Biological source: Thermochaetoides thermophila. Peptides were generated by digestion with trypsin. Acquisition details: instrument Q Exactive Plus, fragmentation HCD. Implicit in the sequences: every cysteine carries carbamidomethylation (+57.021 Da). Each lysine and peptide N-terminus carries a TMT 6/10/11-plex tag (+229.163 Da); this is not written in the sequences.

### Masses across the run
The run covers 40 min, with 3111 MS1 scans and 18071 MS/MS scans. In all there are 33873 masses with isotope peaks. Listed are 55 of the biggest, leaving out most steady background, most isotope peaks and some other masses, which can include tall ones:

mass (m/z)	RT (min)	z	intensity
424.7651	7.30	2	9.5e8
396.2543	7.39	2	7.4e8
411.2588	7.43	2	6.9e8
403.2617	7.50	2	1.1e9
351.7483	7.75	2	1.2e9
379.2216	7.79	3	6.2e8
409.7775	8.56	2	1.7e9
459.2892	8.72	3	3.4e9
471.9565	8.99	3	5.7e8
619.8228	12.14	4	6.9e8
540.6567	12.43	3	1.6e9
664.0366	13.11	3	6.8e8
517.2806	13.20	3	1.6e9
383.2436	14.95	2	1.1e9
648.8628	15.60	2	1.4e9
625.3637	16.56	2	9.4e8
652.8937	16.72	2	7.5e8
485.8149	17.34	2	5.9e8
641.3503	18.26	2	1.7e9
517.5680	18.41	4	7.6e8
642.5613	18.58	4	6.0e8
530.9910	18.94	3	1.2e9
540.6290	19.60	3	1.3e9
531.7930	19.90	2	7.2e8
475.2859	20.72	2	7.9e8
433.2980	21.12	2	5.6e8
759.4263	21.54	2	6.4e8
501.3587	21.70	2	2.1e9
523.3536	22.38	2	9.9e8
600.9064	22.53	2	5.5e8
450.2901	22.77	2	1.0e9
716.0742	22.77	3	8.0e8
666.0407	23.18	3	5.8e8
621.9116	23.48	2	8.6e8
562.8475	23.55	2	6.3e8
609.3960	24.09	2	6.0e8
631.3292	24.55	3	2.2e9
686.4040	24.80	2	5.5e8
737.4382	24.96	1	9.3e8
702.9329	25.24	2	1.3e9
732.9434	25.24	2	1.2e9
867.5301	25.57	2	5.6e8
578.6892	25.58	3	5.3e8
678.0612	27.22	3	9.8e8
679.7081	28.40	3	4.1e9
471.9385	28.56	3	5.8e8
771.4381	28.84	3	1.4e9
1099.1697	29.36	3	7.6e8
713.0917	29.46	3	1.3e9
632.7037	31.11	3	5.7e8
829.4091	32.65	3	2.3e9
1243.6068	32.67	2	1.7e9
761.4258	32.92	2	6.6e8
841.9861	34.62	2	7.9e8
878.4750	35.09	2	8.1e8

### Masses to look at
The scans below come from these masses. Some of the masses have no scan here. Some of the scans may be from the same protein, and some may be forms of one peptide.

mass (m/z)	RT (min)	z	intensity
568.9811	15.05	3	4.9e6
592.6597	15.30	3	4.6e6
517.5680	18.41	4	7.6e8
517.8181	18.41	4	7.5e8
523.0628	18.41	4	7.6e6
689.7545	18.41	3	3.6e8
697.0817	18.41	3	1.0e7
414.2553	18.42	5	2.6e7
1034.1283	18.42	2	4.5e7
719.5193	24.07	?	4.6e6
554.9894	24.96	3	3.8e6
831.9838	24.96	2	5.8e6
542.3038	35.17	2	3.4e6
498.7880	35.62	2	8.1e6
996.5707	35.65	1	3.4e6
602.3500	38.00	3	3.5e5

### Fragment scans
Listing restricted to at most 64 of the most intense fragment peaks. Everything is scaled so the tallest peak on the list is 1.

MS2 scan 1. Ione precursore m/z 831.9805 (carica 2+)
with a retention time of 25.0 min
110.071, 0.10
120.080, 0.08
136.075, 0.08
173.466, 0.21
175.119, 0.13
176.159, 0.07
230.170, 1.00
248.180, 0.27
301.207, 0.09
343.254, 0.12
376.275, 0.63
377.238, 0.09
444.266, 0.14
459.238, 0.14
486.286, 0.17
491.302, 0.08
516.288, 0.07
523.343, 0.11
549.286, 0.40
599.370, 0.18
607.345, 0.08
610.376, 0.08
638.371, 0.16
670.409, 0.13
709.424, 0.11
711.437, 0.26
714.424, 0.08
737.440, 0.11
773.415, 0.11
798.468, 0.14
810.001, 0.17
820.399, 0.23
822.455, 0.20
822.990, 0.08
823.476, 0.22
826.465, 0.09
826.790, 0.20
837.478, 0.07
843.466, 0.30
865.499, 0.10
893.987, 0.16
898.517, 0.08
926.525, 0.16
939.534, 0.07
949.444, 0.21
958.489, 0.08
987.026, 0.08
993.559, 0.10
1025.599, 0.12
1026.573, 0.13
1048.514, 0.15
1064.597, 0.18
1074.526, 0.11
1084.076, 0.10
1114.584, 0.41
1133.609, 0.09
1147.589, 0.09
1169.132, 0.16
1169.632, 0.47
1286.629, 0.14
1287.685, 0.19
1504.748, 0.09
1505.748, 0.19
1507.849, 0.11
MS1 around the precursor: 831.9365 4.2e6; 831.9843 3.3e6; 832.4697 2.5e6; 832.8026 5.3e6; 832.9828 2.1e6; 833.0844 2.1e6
Best hit: AGQLAQQVFDK
P(correct): 0.99
Marked peaks: 120.080 [imm(F)] | 230.170 [whole tag] | 301.207 [b1] | 376.275 [y1] | 486.286 [b3] | 491.302 [y2] | 599.370 [b4] | 638.371 [y3] | 670.409 [b5] | 737.440 [y4] | 798.468 [b6] | 823.476 [precursor-NH3^2] | 865.499 [y5] | 926.525 [b7] | 993.559 [y6] | 1025.599 [b8] | 1064.597 [y7] | 1287.685 [b10]

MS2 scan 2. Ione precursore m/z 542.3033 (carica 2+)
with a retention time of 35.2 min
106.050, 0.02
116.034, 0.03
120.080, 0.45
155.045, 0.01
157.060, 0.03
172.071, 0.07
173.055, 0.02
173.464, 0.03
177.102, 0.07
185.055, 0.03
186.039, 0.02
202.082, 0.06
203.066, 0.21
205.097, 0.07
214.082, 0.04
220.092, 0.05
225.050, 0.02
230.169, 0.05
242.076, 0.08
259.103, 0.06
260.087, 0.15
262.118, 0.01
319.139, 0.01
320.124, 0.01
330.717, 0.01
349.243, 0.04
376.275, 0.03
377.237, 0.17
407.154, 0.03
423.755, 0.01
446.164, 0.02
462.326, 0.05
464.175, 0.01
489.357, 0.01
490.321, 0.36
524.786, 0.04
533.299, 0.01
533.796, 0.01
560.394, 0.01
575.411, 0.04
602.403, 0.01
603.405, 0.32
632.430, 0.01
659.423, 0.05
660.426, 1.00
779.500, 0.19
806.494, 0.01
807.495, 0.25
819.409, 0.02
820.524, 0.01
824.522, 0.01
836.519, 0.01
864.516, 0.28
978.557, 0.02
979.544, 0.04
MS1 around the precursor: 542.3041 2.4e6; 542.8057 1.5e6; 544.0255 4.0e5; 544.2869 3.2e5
Best hit: FLLGFGNS
P(correct): 0.90
Competing matches: FILGFGNS (prob. 0.05)
The sequence fits with Ile and with Leu.
Marked peaks, taking the likeliest candidate: 106.050 [y1] | 120.080 [imm(F)] | 172.071 [int(GN)] | 177.102 [int(GF-CO)] | 202.082 [y2-H2O] | 203.066 [y2-NH3] | 205.097 [int(GF)] | 220.092 [y2] | 230.169 [whole tag] | 259.103 [y3-H2O] | 260.087 [y3-NH3] | 262.118 [int(GFG)] | 319.139 [int(FGN)] | 349.243 [a1] | 377.237 [b1] | 407.154 [y4-NH3] | 462.326 [a2] | 464.175 [y5-NH3] | 490.321 [b2] | 533.299 [precursor-H2O^2] | 533.796 [precursor-H2O^2 iso1] | 575.411 [a3] | 603.405 [b3] | 632.430 [a4] | 660.426 [b4] | 779.500 [a5] | 807.495 [b5] | 836.519 [a6] | 864.516 [b6] | 978.557 [b7]

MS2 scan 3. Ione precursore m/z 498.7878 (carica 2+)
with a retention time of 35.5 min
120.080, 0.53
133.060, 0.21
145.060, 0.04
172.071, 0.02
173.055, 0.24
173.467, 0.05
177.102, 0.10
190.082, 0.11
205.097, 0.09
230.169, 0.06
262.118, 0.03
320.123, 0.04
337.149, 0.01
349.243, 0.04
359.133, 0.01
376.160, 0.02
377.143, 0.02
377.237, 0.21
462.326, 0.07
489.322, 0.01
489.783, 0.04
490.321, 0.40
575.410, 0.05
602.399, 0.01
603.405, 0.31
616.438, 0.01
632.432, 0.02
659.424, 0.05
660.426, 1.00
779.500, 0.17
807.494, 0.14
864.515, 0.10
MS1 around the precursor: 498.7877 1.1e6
Relative to scan 2, the neutral mass is about 87.03 Da lighter. Recurring here: that scan's b1, b2, b3, b4, b5 and b6. Moved by the same mass: that scan's y2 to 133.060 (y1 here).
Best hit: FLLGFGN
P(correct): 0.90
Competing matches: FILGFGN (prob. 0.05)
The sequence fits with Ile and with Leu.
Marked peaks, taking the likeliest candidate: 120.080 [imm(F)] | 133.060 [y1] | 172.071 [y2-H2O] | 173.055 [y2-NH3] | 177.102 [int(GF-CO)] | 190.082 [y2] | 205.097 [int(GF)] | 230.169 [whole tag] | 262.118 [int(GFG)] | 320.123 [y3-NH3] | 337.149 [y3] | 349.243 [a1] | 376.160 [y4-H2O] | 377.143 [y4-NH3] | 377.237 [b1] | 462.326 [a2] | 489.783 [precursor-H2O^2] | 490.321 [b2] | 575.410 [a3] | 603.405 [b3] | 632.432 [a4] | 660.426 [b4] | 779.500 [a5] | 807.494 [b5] | 864.515 [b6]

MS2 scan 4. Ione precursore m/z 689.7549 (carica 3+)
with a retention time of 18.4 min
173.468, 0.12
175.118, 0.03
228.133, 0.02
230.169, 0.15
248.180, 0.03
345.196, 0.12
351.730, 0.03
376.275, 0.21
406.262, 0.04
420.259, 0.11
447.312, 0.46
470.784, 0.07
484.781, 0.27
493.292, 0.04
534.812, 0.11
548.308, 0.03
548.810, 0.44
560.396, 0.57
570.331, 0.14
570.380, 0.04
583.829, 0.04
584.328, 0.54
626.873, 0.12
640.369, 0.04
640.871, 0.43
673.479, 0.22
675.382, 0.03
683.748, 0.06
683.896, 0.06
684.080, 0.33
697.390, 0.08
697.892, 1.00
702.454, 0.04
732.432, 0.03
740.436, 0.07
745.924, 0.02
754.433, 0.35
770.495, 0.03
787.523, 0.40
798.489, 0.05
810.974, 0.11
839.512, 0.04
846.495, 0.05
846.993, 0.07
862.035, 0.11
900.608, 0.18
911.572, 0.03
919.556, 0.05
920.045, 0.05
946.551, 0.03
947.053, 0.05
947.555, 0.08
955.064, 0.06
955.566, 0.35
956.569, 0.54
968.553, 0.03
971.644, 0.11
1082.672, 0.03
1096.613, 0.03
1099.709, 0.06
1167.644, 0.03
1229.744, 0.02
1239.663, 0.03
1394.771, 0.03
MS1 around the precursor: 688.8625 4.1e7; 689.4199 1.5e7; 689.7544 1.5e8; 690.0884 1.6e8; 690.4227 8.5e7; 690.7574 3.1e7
Best hit: DKHEQALNILAK
P(correct): 0.99
Marked peaks: 228.133 [int(LN)] | 230.169 [whole tag] | 345.196 [b1] | 351.730 [b2^2] | 376.275 [y1] | 420.259 [b3^2] | 447.312 [y2] | 484.781 [b4^2] | 548.810 [b5^2] | 560.396 [y3] | 584.328 [b6^2] | 640.871 [b7^2] | 673.479 [y4] | 683.748 [precursor-H2O^3] | 684.080 [precursor-NH3^3] | 697.892 [b8^2] | 702.454 [b2] | 745.924 [b9-NH3^2] | 754.433 [b9^2] | 770.495 [y5-NH3] | 787.523 [y5] | 810.974 [b10^2] | 839.512 [b3] | 846.495 [b11^2] | 846.993 [b11^2 iso1] | 862.035 [y11^2] | 900.608 [y6] | 968.553 [b4] | 971.644 [y7] | 1082.672 [y8-NH3] | 1096.613 [b5] | 1099.709 [y8] | 1167.644 [b6] | 1394.771 [b8]

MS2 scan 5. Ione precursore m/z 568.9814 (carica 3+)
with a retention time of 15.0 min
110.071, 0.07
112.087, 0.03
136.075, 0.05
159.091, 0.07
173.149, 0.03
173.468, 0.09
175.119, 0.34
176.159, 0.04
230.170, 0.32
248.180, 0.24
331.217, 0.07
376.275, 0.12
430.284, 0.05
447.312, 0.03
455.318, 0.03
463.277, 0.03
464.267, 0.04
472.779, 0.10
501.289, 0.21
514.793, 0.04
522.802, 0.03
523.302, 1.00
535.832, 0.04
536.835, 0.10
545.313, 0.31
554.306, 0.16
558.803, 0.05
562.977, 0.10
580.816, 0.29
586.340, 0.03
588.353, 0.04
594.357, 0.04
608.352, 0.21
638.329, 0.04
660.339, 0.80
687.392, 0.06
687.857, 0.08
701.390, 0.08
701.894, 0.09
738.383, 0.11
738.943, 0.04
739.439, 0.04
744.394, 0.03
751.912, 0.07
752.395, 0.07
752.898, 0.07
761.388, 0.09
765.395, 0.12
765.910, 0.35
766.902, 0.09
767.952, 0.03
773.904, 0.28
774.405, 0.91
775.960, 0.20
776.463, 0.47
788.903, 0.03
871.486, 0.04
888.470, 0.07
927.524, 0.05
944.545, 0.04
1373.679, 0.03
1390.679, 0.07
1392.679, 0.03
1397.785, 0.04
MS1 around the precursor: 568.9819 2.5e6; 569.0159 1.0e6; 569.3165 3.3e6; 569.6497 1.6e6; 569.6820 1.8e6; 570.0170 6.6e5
Best hit: TVDDTPKWER
P(correct): 0.99
Marked peaks: 112.087 [imm(R-NH3)] | 159.091 [imm(W)] | 175.119 [y1] | 230.170 [whole tag] | 331.217 [b1] | 430.284 [b2] | 455.318 [int(PK)] | 464.267 [y5-NH3^2] | 472.779 [y5^2] | 514.793 [y6-NH3^2] | 523.302 [y6^2] | 545.313 [b3] | 562.977 [precursor-H2O^3] | 580.816 [y7^2] | 608.352 [b7^2] | 638.329 [y8^2] | 660.339 [b4] | 687.857 [y9^2] | 701.390 [b8^2] | 701.894 [b8^2 iso1] | 761.388 [b5] | 765.910 [b9^2] | 927.524 [y5-NH3] | 944.545 [y5]

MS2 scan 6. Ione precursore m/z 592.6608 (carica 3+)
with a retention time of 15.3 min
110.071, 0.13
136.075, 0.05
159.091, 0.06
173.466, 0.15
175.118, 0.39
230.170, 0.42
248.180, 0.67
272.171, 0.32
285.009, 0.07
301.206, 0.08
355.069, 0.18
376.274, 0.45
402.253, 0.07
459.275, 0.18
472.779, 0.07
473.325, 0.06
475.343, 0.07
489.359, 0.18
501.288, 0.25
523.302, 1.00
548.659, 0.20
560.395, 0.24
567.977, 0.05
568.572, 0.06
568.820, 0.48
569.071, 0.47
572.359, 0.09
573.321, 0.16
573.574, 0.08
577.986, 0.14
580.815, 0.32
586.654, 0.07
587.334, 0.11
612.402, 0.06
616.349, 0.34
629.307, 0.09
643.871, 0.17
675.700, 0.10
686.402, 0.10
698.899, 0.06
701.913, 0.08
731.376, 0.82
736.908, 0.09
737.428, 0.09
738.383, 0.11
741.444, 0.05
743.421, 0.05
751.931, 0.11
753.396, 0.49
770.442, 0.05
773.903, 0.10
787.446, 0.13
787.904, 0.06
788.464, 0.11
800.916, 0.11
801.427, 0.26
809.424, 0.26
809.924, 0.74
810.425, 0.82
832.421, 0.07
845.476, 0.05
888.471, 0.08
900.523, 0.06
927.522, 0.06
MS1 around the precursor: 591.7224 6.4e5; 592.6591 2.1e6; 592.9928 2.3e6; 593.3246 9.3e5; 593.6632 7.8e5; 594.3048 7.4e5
Compared with scan 5, the neutral mass is about 71.04 Da heavier. Shared peaks include scan 5's y1, y5^2, y6^2 and y7^2. Shifted by that mass, divided by the ion's charge: that scan's b1 to 402.253 (b2 here), b3 to 616.349 (b4 here), b4 to 731.376 (b5 here), b5 to 832.421 (b6 here), b7^2 to 643.871 (b8^2 here).
Best hit: ATVDDTPKWER
P(correct): 0.99
Marked peaks: 159.091 [imm(W)] | 175.118 [y1] | 230.170 [whole tag] | 301.206 [b1] | 402.253 [b2] | 472.779 [y5^2] | 473.325 [a3] | 523.302 [y6^2] | 580.815 [y7^2] | 586.654 [precursor-H2O^3] | 616.349 [b4] | 643.871 [b8^2] | 731.376 [b5] | 736.908 [b9^2] | 738.383 [y10^2] | 770.442 [int(PKWE)] | 801.427 [b10^2] | 832.421 [b6] | 927.522 [y5-NH3]

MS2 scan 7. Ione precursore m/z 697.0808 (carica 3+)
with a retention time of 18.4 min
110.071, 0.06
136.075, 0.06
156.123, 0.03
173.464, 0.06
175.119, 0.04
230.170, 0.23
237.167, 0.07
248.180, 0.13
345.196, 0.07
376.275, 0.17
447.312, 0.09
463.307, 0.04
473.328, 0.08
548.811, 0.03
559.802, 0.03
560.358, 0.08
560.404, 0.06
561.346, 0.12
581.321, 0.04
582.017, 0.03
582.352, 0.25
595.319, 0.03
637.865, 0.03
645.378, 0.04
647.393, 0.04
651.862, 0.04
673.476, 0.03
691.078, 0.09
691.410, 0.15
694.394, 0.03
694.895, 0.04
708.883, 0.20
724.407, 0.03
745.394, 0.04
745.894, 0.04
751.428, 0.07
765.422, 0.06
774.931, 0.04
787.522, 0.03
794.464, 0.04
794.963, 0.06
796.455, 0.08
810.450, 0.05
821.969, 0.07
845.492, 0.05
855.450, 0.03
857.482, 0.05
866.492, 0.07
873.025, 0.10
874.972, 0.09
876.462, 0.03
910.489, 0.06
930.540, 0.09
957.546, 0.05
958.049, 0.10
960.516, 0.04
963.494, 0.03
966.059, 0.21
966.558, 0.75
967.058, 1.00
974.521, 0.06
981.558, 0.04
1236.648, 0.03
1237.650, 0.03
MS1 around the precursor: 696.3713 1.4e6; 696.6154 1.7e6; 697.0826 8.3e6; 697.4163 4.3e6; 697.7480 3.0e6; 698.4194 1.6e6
Compared with scan 4, this peptide measures about 21.98 Da heavier. Shared peaks include scan 4's b1, y1, y2, y4 and y5. Moved by the same mass, divided by the ion's charge: that scan's b5^2 to 559.802, b6^2 to 595.319, b7^2 to 651.862, b8^2 to 708.883, b9^2 to 765.422.
Best hit: DKHEQALNILAK with a sodium ion in place of a proton (+21.982 Da); the site is not settled
P(correct): 0.90
Marked peaks: 110.071 [imm(H)] | 230.170 [whole tag] | 345.196 [b1] | 376.275 [y1] | 447.312 [y2] | 559.802 [b5^2] | 582.352 [y11^3] | 595.319 [b6^2] | 651.862 [b7^2] | 673.476 [y4] | 691.078 [precursor-H2O^3] | 691.410 [precursor-NH3^3] | 694.394 [y10^2] | 694.895 [y10^2 iso1] | 708.883 [b8^2] | 765.422 [b9^2] | 787.522 [y5] | 821.969 [b10^2] | 857.482 [b11^2] | 873.025 [y11^2]

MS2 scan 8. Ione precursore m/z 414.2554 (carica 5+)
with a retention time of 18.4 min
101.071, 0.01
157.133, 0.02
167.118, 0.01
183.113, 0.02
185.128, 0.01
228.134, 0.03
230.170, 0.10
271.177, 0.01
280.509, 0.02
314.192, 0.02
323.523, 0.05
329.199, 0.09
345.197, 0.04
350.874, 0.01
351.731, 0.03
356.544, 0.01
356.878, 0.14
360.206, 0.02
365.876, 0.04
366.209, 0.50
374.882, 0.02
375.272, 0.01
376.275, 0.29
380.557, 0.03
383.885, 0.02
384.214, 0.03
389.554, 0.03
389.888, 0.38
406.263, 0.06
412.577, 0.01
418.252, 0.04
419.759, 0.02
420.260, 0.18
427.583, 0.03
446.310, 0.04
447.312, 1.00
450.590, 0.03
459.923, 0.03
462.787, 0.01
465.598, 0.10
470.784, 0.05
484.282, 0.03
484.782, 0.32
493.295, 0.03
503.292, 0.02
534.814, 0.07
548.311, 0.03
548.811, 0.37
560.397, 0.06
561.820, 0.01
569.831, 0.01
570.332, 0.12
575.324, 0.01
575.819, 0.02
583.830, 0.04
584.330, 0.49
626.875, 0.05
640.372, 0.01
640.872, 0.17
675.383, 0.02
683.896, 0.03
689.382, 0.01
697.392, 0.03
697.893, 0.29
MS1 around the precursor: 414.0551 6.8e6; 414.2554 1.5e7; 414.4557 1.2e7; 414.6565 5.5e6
Same neutral mass as scan 4, at another charge and at about the same time. The peaks in common include that scan's b4^2, b5^2, b6^2, b7^2, b8^2, y1, y2 and y3.
Best hit: DKHEQALNILAK
P(correct): 0.99
Marked peaks: 101.071 [imm(Q)] | 157.133 [int(AL-CO)] | 185.128 [int(AL)] | 228.134 [int(LN)] | 230.170 [whole tag] | 280.509 [b3^3] | 323.523 [b4^3] | 345.197 [b1] | 351.731 [b2^2] | 366.209 [b5^3] | 376.275 [y1] | 389.888 [b6^3] | 420.260 [b3^2] | 427.583 [b7^3] | 447.312 [y2] | 465.598 [b8^3] | 484.782 [b4^2] | 503.292 [b9^3] | 548.811 [b5^2] | 560.397 [y3] | 575.324 [b6-H2O^2] | 575.819 [b6-NH3^2] | 584.330 [b6^2] | 640.872 [b7^2] | 689.382 [b8-NH3^2] | 697.893 [b8^2]

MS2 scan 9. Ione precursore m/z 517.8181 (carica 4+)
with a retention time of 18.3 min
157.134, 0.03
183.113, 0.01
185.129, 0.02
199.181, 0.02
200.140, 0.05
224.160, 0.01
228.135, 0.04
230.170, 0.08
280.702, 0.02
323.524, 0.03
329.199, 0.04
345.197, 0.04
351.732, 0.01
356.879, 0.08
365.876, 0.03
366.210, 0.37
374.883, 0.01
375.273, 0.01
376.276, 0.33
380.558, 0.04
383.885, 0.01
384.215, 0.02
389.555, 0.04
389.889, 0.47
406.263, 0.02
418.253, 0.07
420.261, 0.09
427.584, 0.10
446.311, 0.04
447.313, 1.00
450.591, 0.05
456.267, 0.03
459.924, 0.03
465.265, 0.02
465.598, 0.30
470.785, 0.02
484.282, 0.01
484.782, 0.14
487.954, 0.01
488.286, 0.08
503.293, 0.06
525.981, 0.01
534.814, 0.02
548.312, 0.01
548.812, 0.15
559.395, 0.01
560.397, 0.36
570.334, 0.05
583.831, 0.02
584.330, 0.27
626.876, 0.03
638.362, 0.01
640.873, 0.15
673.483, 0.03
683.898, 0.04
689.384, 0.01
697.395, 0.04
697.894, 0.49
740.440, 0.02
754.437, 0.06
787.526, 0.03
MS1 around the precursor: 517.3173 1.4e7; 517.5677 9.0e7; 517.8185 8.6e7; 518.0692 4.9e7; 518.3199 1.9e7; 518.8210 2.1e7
Best hit: DKHEQALNILAK at M+1
P(correct): 0.99
Marked peaks: 157.134 [int(AL-CO)] | 185.129 [int(AL)] | 200.140 [int(LN-CO)] | 224.160 [y2^2] | 228.135 [int(LN)] | 230.170 [whole tag] | 280.702 [y3^2] | 323.524 [b4^3] | 345.197 [b1] | 351.732 [b2^2] | 366.210 [b5^3] | 376.276 [y1] | 389.889 [b6^3] | 420.261 [b3^2] | 427.584 [b7^3] | 447.313 [y2] | 465.598 [b8^3] | 484.782 [b4^2] | 503.293 [b9^3] | 548.812 [b5^2] | 560.397 [y3] | 584.330 [b6^2] | 640.873 [b7^2] | 673.483 [y4] | 689.384 [b8-NH3^2] | 697.894 [b8^2] | 754.437 [b9^2] | 787.526 [y5]

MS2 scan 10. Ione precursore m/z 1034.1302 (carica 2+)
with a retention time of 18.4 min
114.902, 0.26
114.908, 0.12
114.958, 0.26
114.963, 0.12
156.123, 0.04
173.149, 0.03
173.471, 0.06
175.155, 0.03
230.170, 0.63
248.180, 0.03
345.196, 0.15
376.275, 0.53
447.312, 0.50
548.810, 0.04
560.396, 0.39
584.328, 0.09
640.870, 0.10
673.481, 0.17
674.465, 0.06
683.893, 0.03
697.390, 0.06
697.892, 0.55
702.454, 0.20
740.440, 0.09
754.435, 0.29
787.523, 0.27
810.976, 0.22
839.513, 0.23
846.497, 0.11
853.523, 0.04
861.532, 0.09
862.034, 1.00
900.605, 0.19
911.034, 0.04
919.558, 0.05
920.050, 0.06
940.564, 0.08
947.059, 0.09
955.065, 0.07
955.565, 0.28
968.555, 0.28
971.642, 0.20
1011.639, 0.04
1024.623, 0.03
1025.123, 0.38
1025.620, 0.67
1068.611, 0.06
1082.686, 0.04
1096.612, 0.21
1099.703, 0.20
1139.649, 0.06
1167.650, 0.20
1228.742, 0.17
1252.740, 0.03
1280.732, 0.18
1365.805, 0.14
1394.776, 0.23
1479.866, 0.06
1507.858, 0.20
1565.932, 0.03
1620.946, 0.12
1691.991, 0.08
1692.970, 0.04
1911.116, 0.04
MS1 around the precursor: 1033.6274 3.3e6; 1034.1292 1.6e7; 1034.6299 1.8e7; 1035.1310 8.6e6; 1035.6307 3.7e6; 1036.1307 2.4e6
Same neutral mass as scan 4, in a different charge state and at about the same time. The peaks in common include that scan's y2, y3, y4, y5, y6, y7, y8 and y11^2.
Best hit: DKHEQALNILAK
P(correct): 0.99
Marked peaks: 230.170 [whole tag] | 345.196 [b1] | 376.275 [y1] | 447.312 [y2] | 560.396 [y3] | 584.328 [b6^2] | 640.870 [b7^2] | 673.481 [y4] | 674.465 [a2] | 697.892 [b8^2] | 702.454 [b2] | 754.435 [b9^2] | 787.523 [y5] | 810.976 [b10^2] | 839.513 [b3] | 846.497 [b11^2] | 853.523 [y11-NH3^2] | 862.034 [y11^2] | 900.605 [y6] | 940.564 [a4] | 968.555 [b4] | 971.642 [y7] | 1025.123 [precursor-H2O^2] | 1025.620 [precursor-NH3^2] | 1096.612 [b5] | 1099.703 [y8] | 1139.649 [a6] | 1167.650 [b6] | 1228.742 [y9] | 1252.740 [a7] | 1280.732 [b7] | 1365.805 [y10] | 1394.776 [b8] | 1479.866 [a9] | 1507.858 [b9] | 1620.946 [b10] | 1691.991 [b11]

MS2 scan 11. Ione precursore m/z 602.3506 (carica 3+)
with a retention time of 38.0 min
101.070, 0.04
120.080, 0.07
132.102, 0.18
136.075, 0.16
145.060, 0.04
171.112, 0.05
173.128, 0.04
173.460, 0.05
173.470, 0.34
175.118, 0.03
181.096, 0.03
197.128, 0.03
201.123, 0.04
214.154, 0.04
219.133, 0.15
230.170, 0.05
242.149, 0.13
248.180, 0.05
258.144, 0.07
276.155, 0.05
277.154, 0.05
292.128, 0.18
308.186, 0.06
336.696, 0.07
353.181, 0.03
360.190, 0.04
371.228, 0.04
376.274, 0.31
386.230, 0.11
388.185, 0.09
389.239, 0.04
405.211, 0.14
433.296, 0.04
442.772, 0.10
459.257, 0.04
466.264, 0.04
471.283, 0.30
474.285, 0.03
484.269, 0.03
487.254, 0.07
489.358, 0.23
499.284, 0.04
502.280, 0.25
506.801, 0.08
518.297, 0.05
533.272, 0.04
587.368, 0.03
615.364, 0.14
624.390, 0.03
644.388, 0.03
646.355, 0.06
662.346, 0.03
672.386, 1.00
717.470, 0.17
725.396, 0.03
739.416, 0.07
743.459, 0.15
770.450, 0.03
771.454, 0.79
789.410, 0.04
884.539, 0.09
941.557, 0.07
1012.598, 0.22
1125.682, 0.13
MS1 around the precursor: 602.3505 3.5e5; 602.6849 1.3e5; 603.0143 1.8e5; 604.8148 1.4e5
Best hit: GNTLGVLGALYQIGSL
P(correct): 0.99
Marked peaks: 101.070 [imm(Q)] | 132.102 [y1] | 136.075 [imm(Y)] | 145.060 [int(GS)] | 171.112 [int(LG)] | 201.123 [y2-H2O] | 214.154 [int(QI-CO)] | 219.133 [y2] | 230.170 [whole tag] | 242.149 [int(QI)] | 258.144 [y3-H2O] | 276.155 [y3] | 277.154 [int(LY)] | 292.128 [int(YQ)] | 371.228 [y4-H2O] | 389.239 [y4] | 405.211 [int(LYQ)] | 474.285 [a3] | 484.269 [b3-H2O] | 499.284 [y5-H2O] | 502.280 [b3] | 518.297 [int(LYQI)] | 587.368 [a4] | 615.364 [b4] | 644.388 [a5] | 662.346 [y6-H2O] | 672.386 [b5] | 743.459 [a6] | 771.454 [b6] | 884.539 [b7] | 941.557 [b8] | 1012.598 [b9] | 1125.682 [b10]

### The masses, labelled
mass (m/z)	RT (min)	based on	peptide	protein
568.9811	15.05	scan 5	TVDDTPKWER	Major facilitator superfamily (MFS) profile domain-containing protein (G0SCI1)
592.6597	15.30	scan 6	ATVDDTPKWER	Major facilitator superfamily (MFS) profile domain-containing protein (G0SCI1)
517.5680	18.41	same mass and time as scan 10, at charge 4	DKHEQALNILAK	Major facilitator superfamily (MFS) profile domain-containing protein (G0SCI1)
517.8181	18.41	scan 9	DKHEQALNILAK at M+1	Major facilitator superfamily (MFS) profile domain-containing protein (G0SCI1)
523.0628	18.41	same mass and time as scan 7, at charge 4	DKHEQALNILAK and a sodium ion in place of a proton (+21.982 Da), position not fixed by the fragments	Major facilitator superfamily (MFS) profile domain-containing protein (G0SCI1)
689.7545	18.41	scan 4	DKHEQALNILAK	Major facilitator superfamily (MFS) profile domain-containing protein (G0SCI1)
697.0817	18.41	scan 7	DKHEQALNILAK plus a sodium ion in place of a proton (+21.982 Da), site not determined	Major facilitator superfamily (MFS) profile domain-containing protein (G0SCI1)
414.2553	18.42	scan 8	DKHEQALNILAK	Major facilitator superfamily (MFS) profile domain-containing protein (G0SCI1)
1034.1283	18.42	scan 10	DKHEQALNILAK	Major facilitator superfamily (MFS) profile domain-containing protein (G0SCI1)
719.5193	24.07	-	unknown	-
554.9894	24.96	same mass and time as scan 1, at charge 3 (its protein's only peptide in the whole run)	AGQLAQQVFDK	Uncharacterized protein (G0S360) (rests on one peptide)
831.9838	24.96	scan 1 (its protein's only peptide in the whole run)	AGQLAQQVFDK	Uncharacterized protein (G0S360) (rests on one peptide)
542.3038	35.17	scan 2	FLLGFGNS	Major facilitator superfamily (MFS) profile domain-containing protein (G0SCI1)
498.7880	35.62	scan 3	FLLGFGN	Major facilitator superfamily (MFS) profile domain-containing protein (G0SCI1)
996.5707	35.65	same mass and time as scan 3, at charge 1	FLLGFGN	Major facilitator superfamily (MFS) profile domain-containing protein (G0SCI1)
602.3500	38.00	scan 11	GNTLGVLGALYQIGSL	Major facilitator superfamily (MFS) profile domain-containing protein (G0SCI1)

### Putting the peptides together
- Scans 2, 3, 4, 5, 6, 7, 8, 9, 10 and 11: 6 peptides of Major facilitator superfamily (MFS) profile domain-containing protein (CTHT_0057310, G0SCI1, Chaetomium thermophilum). These scans cover residues 12-22, 73-88, 135-142 and 227-238 of its 512 residues.